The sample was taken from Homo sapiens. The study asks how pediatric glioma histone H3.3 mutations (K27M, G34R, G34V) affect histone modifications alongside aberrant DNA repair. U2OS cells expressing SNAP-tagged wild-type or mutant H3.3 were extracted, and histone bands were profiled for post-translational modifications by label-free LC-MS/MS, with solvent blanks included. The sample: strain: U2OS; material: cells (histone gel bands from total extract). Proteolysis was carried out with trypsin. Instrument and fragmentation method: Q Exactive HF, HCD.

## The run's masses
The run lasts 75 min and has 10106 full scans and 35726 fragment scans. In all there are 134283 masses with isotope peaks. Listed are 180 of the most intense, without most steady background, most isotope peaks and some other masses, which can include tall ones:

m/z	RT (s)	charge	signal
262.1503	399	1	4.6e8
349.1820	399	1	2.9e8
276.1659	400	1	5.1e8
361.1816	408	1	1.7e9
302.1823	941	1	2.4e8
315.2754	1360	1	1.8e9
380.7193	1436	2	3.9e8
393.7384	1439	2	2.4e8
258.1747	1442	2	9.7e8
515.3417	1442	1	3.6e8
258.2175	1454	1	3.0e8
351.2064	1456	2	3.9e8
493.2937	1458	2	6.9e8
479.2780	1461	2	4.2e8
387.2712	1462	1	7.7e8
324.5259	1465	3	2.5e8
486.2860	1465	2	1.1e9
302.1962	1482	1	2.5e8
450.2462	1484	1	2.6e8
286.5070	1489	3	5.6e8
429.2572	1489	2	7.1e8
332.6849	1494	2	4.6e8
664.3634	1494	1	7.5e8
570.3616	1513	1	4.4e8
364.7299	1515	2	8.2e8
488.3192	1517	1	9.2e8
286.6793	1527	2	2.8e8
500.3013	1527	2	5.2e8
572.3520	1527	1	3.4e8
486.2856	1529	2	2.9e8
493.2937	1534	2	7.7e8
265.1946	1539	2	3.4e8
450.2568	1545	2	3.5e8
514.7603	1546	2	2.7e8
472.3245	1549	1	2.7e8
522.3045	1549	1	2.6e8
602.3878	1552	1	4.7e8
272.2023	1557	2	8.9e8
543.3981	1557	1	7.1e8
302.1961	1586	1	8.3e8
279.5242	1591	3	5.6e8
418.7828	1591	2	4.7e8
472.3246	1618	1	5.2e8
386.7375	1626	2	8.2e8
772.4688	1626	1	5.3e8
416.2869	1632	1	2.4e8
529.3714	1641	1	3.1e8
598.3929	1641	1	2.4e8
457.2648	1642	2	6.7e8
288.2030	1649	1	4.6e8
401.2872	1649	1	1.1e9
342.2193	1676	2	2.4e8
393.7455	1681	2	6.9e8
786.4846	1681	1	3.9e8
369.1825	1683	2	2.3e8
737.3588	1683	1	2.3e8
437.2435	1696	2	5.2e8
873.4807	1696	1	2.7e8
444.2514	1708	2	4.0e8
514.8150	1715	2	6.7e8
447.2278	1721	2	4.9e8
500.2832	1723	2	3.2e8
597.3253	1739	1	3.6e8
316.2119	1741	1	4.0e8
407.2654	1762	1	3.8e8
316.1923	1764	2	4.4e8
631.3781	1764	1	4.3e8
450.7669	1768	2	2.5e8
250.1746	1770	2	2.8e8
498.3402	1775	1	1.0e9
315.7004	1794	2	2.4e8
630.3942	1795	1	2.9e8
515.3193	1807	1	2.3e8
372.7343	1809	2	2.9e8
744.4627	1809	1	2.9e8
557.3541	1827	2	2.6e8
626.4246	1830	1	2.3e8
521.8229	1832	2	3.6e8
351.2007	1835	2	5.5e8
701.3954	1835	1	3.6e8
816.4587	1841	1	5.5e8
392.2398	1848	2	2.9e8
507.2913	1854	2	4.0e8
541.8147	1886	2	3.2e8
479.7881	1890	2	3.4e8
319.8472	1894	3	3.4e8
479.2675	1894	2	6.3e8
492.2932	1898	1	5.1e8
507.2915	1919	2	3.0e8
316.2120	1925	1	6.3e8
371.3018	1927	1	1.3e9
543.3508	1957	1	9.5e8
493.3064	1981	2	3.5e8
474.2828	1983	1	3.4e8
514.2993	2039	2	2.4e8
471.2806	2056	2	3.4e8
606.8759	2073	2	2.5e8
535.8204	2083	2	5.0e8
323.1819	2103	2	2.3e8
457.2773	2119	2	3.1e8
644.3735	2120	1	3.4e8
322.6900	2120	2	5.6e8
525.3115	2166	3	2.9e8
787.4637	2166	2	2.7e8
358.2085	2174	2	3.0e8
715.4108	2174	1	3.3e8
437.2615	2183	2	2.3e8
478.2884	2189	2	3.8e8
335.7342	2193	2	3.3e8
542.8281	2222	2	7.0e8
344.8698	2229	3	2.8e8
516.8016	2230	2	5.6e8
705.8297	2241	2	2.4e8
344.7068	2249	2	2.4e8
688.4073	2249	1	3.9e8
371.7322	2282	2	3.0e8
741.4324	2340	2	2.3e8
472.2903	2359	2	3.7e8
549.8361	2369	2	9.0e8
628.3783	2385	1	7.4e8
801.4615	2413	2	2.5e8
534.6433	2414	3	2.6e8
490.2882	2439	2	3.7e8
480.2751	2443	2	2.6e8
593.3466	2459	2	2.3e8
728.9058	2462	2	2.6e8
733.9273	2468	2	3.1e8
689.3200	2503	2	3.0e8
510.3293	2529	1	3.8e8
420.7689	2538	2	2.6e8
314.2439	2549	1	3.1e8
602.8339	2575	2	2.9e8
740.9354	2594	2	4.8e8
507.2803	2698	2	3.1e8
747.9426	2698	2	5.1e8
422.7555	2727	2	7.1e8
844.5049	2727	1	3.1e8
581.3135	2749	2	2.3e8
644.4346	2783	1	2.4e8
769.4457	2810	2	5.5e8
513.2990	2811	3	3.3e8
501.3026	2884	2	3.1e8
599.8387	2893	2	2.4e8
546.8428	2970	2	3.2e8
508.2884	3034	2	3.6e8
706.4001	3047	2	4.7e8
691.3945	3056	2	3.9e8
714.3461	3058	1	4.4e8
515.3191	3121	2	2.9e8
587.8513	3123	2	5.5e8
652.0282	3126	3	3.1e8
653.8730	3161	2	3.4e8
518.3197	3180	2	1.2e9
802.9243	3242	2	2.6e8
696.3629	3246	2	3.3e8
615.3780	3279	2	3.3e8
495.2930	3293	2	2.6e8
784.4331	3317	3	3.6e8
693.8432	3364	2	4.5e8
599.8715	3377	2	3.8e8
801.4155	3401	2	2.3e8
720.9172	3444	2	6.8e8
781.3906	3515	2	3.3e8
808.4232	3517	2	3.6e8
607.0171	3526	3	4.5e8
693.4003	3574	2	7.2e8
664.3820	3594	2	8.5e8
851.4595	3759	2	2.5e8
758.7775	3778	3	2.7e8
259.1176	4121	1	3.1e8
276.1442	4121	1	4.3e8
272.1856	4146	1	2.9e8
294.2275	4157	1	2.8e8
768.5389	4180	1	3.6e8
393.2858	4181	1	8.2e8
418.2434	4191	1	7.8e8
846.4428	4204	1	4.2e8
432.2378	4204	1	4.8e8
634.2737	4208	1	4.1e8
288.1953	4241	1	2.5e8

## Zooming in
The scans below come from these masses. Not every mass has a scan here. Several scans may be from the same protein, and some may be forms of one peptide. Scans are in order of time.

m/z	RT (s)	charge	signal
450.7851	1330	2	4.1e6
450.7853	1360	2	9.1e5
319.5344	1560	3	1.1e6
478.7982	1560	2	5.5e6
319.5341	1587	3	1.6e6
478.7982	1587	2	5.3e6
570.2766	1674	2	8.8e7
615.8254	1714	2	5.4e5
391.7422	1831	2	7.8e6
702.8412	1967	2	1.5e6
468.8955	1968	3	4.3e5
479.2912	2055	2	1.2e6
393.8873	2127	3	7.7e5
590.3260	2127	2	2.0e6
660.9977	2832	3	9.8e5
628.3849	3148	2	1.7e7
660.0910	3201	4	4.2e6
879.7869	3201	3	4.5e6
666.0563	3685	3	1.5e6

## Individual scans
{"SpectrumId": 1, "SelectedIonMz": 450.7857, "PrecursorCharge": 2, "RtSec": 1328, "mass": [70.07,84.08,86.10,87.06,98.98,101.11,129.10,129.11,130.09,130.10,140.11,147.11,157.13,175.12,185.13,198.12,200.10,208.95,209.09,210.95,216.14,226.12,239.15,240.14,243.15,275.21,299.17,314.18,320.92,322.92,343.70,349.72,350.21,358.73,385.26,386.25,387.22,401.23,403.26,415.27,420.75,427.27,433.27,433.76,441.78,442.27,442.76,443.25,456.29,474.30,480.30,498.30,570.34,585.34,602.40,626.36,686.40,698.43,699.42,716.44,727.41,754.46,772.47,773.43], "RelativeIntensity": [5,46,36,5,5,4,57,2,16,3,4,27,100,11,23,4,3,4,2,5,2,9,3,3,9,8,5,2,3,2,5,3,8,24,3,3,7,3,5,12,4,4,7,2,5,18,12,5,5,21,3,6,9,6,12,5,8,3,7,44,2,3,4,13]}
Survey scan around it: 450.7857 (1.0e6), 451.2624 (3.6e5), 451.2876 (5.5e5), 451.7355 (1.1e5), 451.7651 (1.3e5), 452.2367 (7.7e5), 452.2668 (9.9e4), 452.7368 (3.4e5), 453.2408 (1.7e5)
Proposed peptide: AINKAQKK (very high, 99%)
Explained peaks: 157.13 [a2+], 129.10 [y1-H2O+], 84.08 [immonium K-NH3], 716.44 [y6+], 86.10 [immonium L/I], 147.11 [y1+], 358.73 [y6++], 185.13 [b2+], 474.30 [y4+], 442.27 [p-NH3++], 130.09 [y1-NH3+], 602.40 [y5+], 415.27 [y7++], 243.15 [int. NK], 275.21 [y2+], 350.21 [y6-NH3++], 699.42 [y6-NH3+], 498.30 [b5+], 299.17 [b3+], 441.78 [p-H2O++], 87.06 [immonium N], 626.36 [b6+], 403.26 [y3+], 456.29 [y4-H2O+], 101.11 [immonium K], 427.27 [b4+], 385.26 [y3-H2O+], 480.30 [b5-H2O+], 200.10 [int. AQ], 754.46 [b7+], 314.18 [int. NKA]
Probable co-eluting peptide: KSTGGKAPR (2+), giving 175.12 [y1+], 216.14 [b2+], 585.34 [y6+], 686.40 [y7+], 727.41 [b8+], 773.43 [y8+]

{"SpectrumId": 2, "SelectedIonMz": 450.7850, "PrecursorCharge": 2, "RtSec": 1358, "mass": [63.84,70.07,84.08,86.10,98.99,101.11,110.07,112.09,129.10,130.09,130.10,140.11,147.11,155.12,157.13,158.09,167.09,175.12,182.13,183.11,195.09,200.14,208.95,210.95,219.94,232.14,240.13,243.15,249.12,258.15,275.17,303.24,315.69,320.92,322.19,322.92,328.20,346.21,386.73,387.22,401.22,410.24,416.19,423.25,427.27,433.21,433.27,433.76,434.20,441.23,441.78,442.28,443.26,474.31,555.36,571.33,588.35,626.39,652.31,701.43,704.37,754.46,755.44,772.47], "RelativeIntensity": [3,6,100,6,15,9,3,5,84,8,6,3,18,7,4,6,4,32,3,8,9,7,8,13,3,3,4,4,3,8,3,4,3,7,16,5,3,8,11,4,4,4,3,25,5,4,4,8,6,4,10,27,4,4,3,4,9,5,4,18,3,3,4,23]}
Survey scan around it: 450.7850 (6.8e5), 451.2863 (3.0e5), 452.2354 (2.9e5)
Proposed peptide: KAINKAQK (very high, 99%)
Explained peaks: 84.08 [immonium K-NH3], 129.10 [y1-H2O+], 442.28 [p-NH3++], 772.47 [y7+], 147.11 [y1+], 701.43 [y6+], 441.78 [p-H2O++], 588.35 [y5+], 101.11 [a1+], 346.21 [y3+], 130.09 [y1-NH3+], 183.11 [b2-NH3+], 258.15 [y2-NH3+], 200.14 [b2+], 86.10 [immonium L/I], 427.27 [b4+], 755.44 [y7-NH3+], 410.24 [b4-NH3+], 571.33 [y5-NH3+], 474.31 [y4+], 275.17 [y2+], 754.46 [b7+], 555.36 [b5+], 328.20 [y3-H2O+], 182.13 [b2-H2O+]

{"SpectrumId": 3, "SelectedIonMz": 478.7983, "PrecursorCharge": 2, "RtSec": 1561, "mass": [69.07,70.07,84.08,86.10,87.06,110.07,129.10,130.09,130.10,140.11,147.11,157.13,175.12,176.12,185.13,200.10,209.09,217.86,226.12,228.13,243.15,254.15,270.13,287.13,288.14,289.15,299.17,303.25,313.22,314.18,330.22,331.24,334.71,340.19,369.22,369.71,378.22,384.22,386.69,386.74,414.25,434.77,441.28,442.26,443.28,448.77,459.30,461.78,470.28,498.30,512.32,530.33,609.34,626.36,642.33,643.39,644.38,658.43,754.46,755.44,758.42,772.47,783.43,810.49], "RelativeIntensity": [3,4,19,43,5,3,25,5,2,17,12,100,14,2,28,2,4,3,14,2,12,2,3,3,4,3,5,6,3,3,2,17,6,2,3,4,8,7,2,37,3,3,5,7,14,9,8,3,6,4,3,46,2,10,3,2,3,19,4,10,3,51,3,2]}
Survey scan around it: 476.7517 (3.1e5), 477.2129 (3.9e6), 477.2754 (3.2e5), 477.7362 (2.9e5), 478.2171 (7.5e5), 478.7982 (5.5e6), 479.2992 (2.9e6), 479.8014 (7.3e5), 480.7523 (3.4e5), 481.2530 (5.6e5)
Relative to scan 1, this peptide measures about 56.03 Da heavier. The peaks in common include scan 1's b2+, b3+, b6+ and y1+. Shifted by that mass: scan 1's b7+ to 810.49, y2+ to 331.24, y3+ to 459.30, y4+ to 530.33, y5+ to 658.43.
Proposed peptide: AINKAQK(prop)K (high, 90%)
Explained peaks: 157.13 [a2+], 772.47 [y6+], 530.33 [y4+], 86.10 [immonium L/I], 386.74 [y6++], 185.13 [b2+], 129.10 [y1-H2O+], 84.08 [immonium K-NH3], 658.43 [y5+], 331.24 [y2+], 443.28 [y7++], 147.11 [y1+], 243.15 [int. NK], 626.36 [b6+], 755.44 [y6-NH3+], 378.22 [y6-NH3++], 459.30 [y3+], 442.26 [y3-NH3+], 384.22 [int. AQK(prop)], 470.28 [p-NH3++], 130.09 [y1-NH3+], 299.17 [b3+], 87.06 [immonium N], 441.28 [y3-H2O+], 314.18 [int. NKA], 313.22 [y2-H2O+], 512.32 [y4-H2O+], 434.77 [y7-NH3++], 200.10 [int. AQ], 609.34 [b6-NH3+], 228.13 [int. IN], 810.49 [b7+]

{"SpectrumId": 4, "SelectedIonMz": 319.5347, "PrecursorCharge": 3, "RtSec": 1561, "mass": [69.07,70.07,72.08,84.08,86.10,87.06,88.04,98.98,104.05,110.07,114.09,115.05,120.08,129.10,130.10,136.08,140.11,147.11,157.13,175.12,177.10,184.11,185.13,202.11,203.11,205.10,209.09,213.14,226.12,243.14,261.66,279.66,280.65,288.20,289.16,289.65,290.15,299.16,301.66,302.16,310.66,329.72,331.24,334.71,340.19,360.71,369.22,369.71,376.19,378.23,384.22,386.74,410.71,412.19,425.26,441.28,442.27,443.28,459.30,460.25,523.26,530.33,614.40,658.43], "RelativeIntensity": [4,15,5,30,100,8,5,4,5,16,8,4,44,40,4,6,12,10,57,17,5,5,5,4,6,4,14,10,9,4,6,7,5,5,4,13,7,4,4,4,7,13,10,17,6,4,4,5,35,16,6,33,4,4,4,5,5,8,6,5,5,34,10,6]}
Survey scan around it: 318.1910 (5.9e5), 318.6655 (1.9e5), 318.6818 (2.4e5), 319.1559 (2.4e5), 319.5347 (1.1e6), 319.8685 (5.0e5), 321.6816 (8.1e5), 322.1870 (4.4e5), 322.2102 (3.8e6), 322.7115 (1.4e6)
The same neutral mass as scan 3, in a different charge state and at about the same time. The peaks in common include scan 3's b2+, y1+, y2+, y3+, y4+, y5+, y6++ and y7++.
Proposed peptide: AINKAQK(prop)K (high, 90%)
Explained peaks: 86.10 [immonium L/I], 157.13 [a2+], 129.10 [y1-H2O+], 530.33 [y4+], 386.74 [y6++], 84.08 [immonium K-NH3], 378.23 [y6-NH3++], 329.72 [y5++], 147.11 [y1+], 331.24 [y2+], 87.06 [immonium N], 443.28 [y7++], 384.22 [int. AQK(prop)], 459.30 [y3+], 658.43 [y5+], 442.27 [y3-NH3+], 441.28 [y3-H2O+], 185.13 [b2+]

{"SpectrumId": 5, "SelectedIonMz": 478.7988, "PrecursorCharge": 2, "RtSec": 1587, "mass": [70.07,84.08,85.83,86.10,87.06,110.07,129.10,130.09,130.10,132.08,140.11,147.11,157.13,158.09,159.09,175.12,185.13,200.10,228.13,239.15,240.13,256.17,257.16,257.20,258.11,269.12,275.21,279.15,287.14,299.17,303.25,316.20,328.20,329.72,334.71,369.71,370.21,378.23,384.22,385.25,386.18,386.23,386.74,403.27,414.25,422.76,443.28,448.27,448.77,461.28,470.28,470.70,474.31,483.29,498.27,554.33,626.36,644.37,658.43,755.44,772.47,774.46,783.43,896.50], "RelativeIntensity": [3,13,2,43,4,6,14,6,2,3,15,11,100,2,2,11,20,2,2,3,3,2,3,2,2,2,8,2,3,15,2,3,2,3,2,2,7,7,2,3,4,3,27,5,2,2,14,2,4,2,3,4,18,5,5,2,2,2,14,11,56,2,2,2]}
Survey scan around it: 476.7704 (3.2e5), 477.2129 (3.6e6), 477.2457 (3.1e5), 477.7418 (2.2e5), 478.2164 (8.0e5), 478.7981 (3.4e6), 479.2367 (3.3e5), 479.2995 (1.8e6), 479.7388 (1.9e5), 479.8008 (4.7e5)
Same neutral mass as scan 4, at another charge and at about the same time. A modification may sit on another residue here, which would move the fragments between the two sites. Recurring here: that scan's b2+, y1+, y5+, y5++, y6++ and y7++.
Proposed peptide: AINK(prop)AQKK (high, 90%)
Explained peaks: 157.13 [a2+], 772.47 [y6+], 86.10 [immonium L/I], 386.74 [y6++], 185.13 [b2+], 474.31 [y4+], 299.17 [b3+], 129.10 [y1-H2O+], 658.43 [y5+], 443.28 [y7++], 84.08 [immonium K-NH3], 755.44 [y6-NH3+], 147.11 [y1+], 275.21 [y2+], 378.23 [y6-NH3++], 370.21 [int. NK(prop)A], 130.09 [y1-NH3+], 403.27 [y3+], 483.29 [b4+], 498.27 [int. NK(prop)AQ], 87.06 [immonium N], 257.16 [int. QK], 329.72 [y5++], 385.25 [y3-H2O+], 200.10 [int. AQ], 554.33 [b5+], 228.13 [int. IN], 328.20 [int. AQK], 257.20 [y2-H2O+], 256.17 [int. K(prop)A], 384.22 [int. K(prop)AQ]

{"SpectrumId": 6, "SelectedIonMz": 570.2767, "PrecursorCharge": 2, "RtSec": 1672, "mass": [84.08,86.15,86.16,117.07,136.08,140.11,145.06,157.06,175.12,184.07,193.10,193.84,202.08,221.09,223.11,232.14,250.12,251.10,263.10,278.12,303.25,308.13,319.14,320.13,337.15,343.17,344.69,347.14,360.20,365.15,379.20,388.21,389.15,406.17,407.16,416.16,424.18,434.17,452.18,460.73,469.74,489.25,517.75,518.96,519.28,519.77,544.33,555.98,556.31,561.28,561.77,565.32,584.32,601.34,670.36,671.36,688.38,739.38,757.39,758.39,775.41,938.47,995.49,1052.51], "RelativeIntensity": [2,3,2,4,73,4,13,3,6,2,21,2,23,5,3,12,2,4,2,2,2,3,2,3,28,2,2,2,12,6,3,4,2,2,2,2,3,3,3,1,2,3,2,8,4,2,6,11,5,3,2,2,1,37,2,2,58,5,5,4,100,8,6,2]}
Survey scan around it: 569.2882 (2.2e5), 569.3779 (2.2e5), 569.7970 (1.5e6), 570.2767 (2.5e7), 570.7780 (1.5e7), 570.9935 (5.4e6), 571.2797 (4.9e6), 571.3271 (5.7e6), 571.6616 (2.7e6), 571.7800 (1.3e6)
Proposed peptide: SGGYSSGK(prop)QGR (high, 90%)
Explained peaks: 775.41 [y7+], 136.08 [immonium Y], 688.38 [y6+], 601.34 [y5+], 337.15 [a4+], 202.08 [b3+], 193.10 [int. GY-CO], 145.06 [b2+], 360.20 [y3+], 232.14 [y2+], 938.47 [y8+], 175.12 [y1+], 995.49 [y9+], 544.33 [y4+], 365.15 [b4+], 757.39 [y7-H2O+], 221.09 [int. GY], 251.10 [int. YS], 117.07 [a2+], 388.21 [y7++], 758.39 [y7-NH3+], 424.18 [a5+], 434.17 [b5-H2O+], 379.20 [y7-H2O++], 308.13 [int. GYS], 223.11 [int. YS-CO], 452.18 [b5+], 489.25 [y9-H2O++], 469.74 [y8++], 278.12 [int. GGY], 347.14 [b4-H2O+], 343.17 [y3-NH3+], 344.69 [y6++], 184.07 [b3-H2O+], 1052.51 [y10+], 670.36 [y6-H2O+], 517.75 [y10-H2O++], 584.32 [y5-NH3+]

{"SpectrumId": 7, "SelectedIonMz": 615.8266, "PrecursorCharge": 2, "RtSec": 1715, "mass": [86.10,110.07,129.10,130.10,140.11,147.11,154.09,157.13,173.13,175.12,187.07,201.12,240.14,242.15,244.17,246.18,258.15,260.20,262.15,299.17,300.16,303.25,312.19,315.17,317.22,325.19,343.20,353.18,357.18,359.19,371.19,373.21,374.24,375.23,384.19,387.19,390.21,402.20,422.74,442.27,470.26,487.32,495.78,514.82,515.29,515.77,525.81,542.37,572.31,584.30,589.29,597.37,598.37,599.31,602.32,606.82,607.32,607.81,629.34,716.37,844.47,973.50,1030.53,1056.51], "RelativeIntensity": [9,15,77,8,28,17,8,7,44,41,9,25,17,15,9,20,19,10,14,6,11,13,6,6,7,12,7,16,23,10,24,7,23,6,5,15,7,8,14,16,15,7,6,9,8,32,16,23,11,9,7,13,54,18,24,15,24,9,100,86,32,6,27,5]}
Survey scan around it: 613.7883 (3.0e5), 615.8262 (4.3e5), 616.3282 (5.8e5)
Proposed peptide: SLGEKSPAASGAR (very high, 99%)
Explained peaks: 629.34 [y7+], 716.37 [y8+], 173.13 [a2+], 175.12 [y1+], 844.47 [y9+], 515.77 [y11++], 1030.53 [y11+], 201.12 [b2+], 602.32 [b6+], 607.32 [p-NH3++], 258.15 [b3+], 240.14 [b3-H2O+], 606.82 [p-H2O++], 387.19 [b4+], 422.74 [y9++], 572.31 [y12++], 300.16 [int. LGE], 359.19 [a4+], 86.10 [immonium L/I], 187.07 [int. GE], 515.29 [b5+], 402.20 [int. GEKS], 390.21 [y4+], 315.17 [y7++], 973.50 [y10+], 384.19 [int. PAASG]

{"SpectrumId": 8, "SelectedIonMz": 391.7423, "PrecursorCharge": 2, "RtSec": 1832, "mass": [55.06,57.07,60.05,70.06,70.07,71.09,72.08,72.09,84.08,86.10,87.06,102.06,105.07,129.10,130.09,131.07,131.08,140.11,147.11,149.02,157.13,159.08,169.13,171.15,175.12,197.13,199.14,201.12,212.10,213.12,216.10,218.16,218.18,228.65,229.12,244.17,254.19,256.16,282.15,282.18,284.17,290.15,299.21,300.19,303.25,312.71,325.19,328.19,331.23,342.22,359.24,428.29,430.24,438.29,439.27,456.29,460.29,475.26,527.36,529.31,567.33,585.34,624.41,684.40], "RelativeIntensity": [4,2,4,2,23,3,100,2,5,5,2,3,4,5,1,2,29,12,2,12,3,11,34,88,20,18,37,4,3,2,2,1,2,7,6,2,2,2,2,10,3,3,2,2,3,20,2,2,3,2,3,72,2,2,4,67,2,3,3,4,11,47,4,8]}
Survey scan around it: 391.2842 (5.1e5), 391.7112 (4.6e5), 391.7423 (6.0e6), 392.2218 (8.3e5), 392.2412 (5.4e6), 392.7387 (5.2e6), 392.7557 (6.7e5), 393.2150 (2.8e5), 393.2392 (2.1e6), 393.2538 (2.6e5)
Proposed peptide: SAPVPK(prop)K (high, 90%)
Explained peaks: 72.08 [immonium V], 428.29 [y3+], 131.08 [a2+], 70.07 [immonium P], 312.71 [y5++], 159.08 [b2+], 129.10 [y1-H2O+], 84.08 [immonium K-NH3], 624.41 [y5+], 60.05 [a1+], 527.36 [y4+], 331.23 [y2+], 147.11 [y1+], 130.09 [y1-NH3+]

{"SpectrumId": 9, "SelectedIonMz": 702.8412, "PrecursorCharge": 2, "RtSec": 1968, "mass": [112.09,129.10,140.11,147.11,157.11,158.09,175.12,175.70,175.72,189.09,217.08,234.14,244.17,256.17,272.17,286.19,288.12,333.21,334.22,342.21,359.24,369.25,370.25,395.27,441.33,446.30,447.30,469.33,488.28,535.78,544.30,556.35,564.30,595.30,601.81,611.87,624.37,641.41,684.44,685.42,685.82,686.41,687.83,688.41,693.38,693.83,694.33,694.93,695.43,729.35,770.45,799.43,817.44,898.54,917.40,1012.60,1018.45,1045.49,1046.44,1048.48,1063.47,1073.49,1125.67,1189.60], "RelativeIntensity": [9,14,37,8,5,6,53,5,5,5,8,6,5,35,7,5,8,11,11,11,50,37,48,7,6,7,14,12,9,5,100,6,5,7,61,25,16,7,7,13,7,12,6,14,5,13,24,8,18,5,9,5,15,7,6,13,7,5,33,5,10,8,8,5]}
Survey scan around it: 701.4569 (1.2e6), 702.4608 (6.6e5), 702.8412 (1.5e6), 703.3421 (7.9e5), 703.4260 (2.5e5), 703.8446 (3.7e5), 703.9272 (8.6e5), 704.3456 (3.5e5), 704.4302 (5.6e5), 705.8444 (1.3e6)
Proposed peptide: SDDNRESLEK(prop)R (high, 90%)
Explained peaks: 544.30 [y8++], 601.81 [y9++], 175.12 [y1+], 359.24 [y2+], 1046.44 [b9+], 694.33 [p-NH3++], 817.44 [y6+], 342.21 [y2-NH3+], 488.28 [y3+], 112.09 [immonium R-NH3], 217.08 [int. ES], 1018.45 [a9+], 917.40 [b8+], 158.09 [y1-NH3+], 535.78 [y8-NH3++], 157.11 [y1-H2O+], 189.09 [int. ES-CO], 799.43 [y6-H2O+]

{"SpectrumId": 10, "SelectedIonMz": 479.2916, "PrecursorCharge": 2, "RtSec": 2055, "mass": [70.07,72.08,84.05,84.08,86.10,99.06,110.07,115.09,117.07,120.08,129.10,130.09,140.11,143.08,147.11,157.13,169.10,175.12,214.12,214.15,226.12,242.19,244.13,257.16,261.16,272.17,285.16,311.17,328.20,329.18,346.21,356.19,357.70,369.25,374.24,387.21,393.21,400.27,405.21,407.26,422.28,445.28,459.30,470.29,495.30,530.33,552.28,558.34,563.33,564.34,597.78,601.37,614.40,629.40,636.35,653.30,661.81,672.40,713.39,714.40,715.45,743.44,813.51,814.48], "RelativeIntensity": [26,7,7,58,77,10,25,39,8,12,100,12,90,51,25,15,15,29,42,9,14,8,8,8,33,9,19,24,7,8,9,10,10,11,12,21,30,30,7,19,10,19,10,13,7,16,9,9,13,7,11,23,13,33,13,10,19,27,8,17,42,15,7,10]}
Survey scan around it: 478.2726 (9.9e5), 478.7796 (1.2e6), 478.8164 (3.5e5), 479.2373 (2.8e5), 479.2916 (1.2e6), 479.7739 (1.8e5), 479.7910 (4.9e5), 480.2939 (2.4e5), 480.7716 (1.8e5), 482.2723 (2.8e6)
Proposed peptide: GSK(prop)K(prop)AINK (high, 90%)
Explained peaks: 129.10 [y1-H2O+], 86.10 [immonium L/I], 84.08 [immonium K-NH3], 261.16 [y2+], 629.40 [y5+], 147.11 [y1+], 311.17 [b3-H2O+], 407.26 [y6++], 445.28 [y4+], 470.29 [p-H2O++], 130.09 [y1-NH3+], 374.24 [y3+], 369.25 [int. K(prop)AI], 329.18 [b3+], 117.07 [a2+], 244.13 [y2-NH3+], 813.51 [y6+], 495.30 [b4-H2O+]

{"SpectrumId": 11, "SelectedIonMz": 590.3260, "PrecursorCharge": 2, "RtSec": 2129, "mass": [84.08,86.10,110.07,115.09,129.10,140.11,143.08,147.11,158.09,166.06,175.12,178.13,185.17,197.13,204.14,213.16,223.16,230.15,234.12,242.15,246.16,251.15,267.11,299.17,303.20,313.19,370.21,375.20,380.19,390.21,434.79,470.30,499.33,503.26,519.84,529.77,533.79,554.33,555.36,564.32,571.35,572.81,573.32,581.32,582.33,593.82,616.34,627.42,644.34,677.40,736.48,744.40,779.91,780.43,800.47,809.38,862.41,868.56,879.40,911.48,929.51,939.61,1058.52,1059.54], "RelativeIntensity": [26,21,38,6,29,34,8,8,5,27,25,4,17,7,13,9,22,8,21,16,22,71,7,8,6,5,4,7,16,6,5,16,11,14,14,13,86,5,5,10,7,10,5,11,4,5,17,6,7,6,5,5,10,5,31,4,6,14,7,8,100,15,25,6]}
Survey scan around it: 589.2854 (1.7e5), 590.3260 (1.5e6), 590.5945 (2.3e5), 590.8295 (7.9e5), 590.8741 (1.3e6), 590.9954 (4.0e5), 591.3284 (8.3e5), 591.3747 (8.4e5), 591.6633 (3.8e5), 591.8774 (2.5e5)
Proposed peptide: LHEK(prop)IQEAR (high, 90%)
Explained peaks: 929.51 [y7+], 533.79 [y8++], 251.15 [b2+], 110.07 [immonium H], 800.47 [y6+], 175.12 [y1+], 246.16 [y2+], 223.16 [a2+], 86.10 [immonium L/I], 616.34 [y5+], 242.15 [int. IQ], 380.19 [b3+], 503.26 [y4+], 581.32 [p-H2O++], 564.32 [b4+], 267.11 [int. HE], 375.20 [y3+], 677.40 [b5+], 158.09 [y1-NH3+]

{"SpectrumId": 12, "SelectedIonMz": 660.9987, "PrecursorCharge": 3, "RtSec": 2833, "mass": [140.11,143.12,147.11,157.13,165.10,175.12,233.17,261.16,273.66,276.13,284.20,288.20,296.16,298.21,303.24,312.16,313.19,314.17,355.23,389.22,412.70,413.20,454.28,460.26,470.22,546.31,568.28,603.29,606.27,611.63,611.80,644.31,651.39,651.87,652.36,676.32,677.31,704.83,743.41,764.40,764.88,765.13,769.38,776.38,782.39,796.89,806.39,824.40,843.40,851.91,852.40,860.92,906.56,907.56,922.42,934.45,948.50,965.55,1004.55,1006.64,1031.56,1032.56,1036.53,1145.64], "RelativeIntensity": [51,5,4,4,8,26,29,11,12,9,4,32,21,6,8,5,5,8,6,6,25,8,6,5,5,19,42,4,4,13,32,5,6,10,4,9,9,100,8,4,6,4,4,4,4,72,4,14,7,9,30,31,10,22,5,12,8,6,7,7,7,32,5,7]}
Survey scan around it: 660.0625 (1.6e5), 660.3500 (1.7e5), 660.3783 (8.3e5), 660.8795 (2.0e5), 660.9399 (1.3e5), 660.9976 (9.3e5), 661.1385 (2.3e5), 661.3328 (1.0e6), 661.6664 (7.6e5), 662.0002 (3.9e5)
Proposed peptide: IFQK(prop)GESPVDYDGGRTR (high, 90%)
Explained peaks: 704.83 [y13++], 796.89 [y14++], 568.28 [y10++], 611.80 [y11++], 860.92 [y15++], 852.40 [y15-NH3++], 233.17 [a2+], 175.12 [y1+], 412.70 [y7++], 546.31 [y5+], 824.40 [y7+], 273.66 [y5++], 934.45 [y16++], 261.16 [b2+], 851.91 [y15-H2O++], 276.13 [int. FQ], 676.32 [y12++], 389.22 [b3+], 312.16 [int. PVD], 470.22 [y8++], 313.19 [int. QK(prop)], 644.31 [y6-NH3+], 460.26 [int. FQK(prop)], 806.39 [y7-H2O+]

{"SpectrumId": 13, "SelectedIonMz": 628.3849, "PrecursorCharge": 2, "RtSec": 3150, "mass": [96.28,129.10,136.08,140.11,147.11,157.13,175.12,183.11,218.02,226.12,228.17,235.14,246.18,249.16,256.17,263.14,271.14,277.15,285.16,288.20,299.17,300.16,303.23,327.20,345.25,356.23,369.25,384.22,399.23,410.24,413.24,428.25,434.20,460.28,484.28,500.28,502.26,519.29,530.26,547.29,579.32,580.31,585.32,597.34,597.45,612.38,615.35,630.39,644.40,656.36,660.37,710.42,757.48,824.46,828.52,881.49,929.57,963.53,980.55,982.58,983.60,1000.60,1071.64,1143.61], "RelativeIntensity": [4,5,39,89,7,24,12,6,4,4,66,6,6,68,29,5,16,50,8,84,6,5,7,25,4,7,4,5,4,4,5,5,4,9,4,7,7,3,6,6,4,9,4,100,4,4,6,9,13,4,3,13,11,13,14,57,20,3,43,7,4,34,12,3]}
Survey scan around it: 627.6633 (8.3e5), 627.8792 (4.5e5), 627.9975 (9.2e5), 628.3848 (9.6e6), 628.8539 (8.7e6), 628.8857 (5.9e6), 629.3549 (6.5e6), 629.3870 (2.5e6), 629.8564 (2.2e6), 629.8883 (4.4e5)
Proposed peptide: K(prop)AATALK(prop)DVVK (high, 90%)
Explained peaks: 228.17 [a2+], 1000.60 [y9+], 256.17 [b2+], 327.20 [b3+], 157.13 [a1+], 929.57 [y8+], 828.52 [y7+], 644.40 [y5+], 1071.64 [y10+], 757.48 [y6+], 460.28 [y4+], 147.11 [y1+], 246.18 [y2+], 413.24 [int. LK(prop)D], 129.10 [y1-H2O+], 428.25 [b4+], 484.28 [int. ALK(prop)D], 410.24 [b4-H2O+], 345.25 [y3+], 369.25 [int. ALK(prop)]

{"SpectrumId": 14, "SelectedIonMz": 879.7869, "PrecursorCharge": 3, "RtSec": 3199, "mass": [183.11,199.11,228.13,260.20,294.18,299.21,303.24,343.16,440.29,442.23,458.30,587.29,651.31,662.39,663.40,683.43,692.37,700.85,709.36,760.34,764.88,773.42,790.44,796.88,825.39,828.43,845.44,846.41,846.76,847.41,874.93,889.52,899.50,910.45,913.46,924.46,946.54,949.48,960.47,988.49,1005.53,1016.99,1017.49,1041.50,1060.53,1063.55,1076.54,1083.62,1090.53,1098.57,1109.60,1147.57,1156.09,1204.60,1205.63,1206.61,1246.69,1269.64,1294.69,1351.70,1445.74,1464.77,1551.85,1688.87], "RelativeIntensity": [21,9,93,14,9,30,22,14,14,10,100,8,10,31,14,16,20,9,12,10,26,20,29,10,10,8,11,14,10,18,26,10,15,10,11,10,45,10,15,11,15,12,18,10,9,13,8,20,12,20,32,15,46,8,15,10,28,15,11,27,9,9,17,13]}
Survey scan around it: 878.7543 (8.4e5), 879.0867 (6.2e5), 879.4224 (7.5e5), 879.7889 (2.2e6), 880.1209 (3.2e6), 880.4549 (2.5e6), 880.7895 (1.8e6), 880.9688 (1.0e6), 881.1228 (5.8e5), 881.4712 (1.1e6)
Proposed peptide: VGAVDADK(prop)HHSLGGQYGVQGFPTIK (high, 90%)
Explained peaks: 458.30 [y4+], 228.13 [b3+], 1156.09 [y21++], 946.54 [y9+], 1109.60 [y10+], 662.39 [y6+], 790.44 [y7+], 1351.70 [y13+], 764.88 [b15++], 874.93 [b17++], 1098.57 [y20++], 773.42 [y7-NH3+], 1017.49 [b20++ M+1], 1205.63 [y22++], 1269.64 [y24++], 1005.53 [y18++], 1147.57 [y21-NH3++], 343.16 [int. GAVD], 846.41 [b16++], 440.29 [y4-H2O+], 260.20 [y2+], 1688.87 [y16+], 1016.99 [b20++], 1090.53 [b21++], 1294.69 [y12+], 988.49 [b19++], 913.46 [y17++], 924.46 [b18++], 442.23 [b5+], 949.48 [b9+], 889.52 [y8+], 846.76 [y24+++], 294.18 [y5-H2O++], 1464.77 [y14+], 700.85 [b14++], 199.11 [int. PT], 587.29 [b11++]

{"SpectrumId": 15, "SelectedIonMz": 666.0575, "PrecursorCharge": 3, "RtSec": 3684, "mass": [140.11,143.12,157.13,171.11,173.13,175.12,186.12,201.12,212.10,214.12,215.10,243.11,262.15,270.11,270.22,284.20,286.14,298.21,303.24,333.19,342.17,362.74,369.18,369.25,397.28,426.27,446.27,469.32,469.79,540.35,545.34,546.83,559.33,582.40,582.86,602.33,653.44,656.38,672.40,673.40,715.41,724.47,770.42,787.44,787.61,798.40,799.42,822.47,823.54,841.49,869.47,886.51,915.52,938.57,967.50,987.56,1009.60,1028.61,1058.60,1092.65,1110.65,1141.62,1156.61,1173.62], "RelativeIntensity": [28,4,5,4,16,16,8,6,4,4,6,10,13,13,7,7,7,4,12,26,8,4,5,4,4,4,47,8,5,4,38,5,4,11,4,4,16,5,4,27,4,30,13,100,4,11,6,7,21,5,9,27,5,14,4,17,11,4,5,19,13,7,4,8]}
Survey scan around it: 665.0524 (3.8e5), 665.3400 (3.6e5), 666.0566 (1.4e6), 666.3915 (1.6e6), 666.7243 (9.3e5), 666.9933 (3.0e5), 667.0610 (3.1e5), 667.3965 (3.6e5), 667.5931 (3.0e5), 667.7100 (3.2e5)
Proposed peptide: GKVK(prop)LAAVDATVNQVLASR (high, 85%) or something unlisted (very low, 15%)
Explained peaks: 787.44 [y7+], 446.27 [y4+], 545.34 [y5+], 724.47 [b7+], 886.51 [y8+], 673.40 [y6+], 333.19 [y3+], 823.54 [b8+], 1092.65 [b11-H2O+], 987.56 [y9+], 173.13 [int. TV-CO], 653.44 [b6+], 175.12 [y1+], 938.57 [b9+], 770.42 [y7-NH3+], 262.15 [y2+], 1110.65 [b11+], 582.40 [b5+], 1009.60 [b10+], 243.11 [int. NQ], 1173.62 [y11+], 469.32 [b4+], 186.12 [b2+], 284.20 [int. VK(prop)], 286.14 [int. AVD], 270.22 [int. K(prop)L-CO], 215.10 [int. VD], 201.12 [int. TV], 469.79 [b9++], 656.38 [y6-NH3+], 1058.60 [y10+], 546.83 [b11-H2O++], 1156.61 [y11-NH3+], 362.74 [b7++], 397.28 [int. VK(prop)L], 369.25 [int. K(prop)LA], 214.12 [int. VN], 298.21 [int. K(prop)L], 143.12 [int. AV-CO], 171.11 [int. AV]

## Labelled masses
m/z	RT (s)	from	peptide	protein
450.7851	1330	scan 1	AINKAQKK	H2BC14
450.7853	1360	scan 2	KAINKAQK	H2BC14
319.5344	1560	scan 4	AINKAQK(prop)K	H2BC14
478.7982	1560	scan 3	AINKAQK(prop)K	H2BC14
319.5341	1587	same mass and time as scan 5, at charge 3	AINK(prop)AQKK	H2BC14
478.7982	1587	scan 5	AINK(prop)AQKK	H2BC14
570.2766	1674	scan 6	SGGYSSGK(prop)QGR	PDIA6
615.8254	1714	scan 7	SLGEKSPAASGAR	SURF6
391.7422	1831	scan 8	SAPVPK(prop)K	H2BC14 (or a close relative)
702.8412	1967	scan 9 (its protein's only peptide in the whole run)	SDDNRESLEK(prop)R	CMPK1 (rests on one peptide)
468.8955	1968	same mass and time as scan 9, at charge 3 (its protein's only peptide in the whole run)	SDDNRESLEK(prop)R	CMPK1 (rests on one peptide)
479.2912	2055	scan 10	GSK(prop)K(prop)AINK	H2BC14
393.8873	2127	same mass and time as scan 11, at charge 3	LHEK(prop)IQEAR	SURF6
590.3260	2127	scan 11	LHEK(prop)IQEAR	SURF6
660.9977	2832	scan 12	IFQK(prop)GESPVDYDGGRTR	PDIA6
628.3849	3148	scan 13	K(prop)AATALK(prop)DVVK	PDIA6
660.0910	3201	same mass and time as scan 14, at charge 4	VGAVDADK(prop)HHSLGGQYGVQGFPTIK	PDIA6
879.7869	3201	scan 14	VGAVDADK(prop)HHSLGGQYGVQGFPTIK	PDIA6
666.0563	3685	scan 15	GKVK(prop)LAAVDATVNQVLASR	PDIA6

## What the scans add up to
- Scans 1, 2, 3, 4, 5, 8 and 10: 4 peptides of Histone H2B type 1-M (H2BC14, Q99879). These scans cover residues 7-25 of its 126 residues. 1 of the peptides could also come from a close relative.
- Scans 6, 12, 13, 14 and 15: 5 peptides of Protein disulfide-isomerase A6 (PDIA6, Q15084). These scans cover residues 67-102, 143-153, 213-231 and 242-258 of its 440 residues.
- Scans 7 and 11: 2 peptides of Surfeit locus protein 6 (SURF6, O75683). These scans cover residues 69-81 and 121-129 of its 361 residues.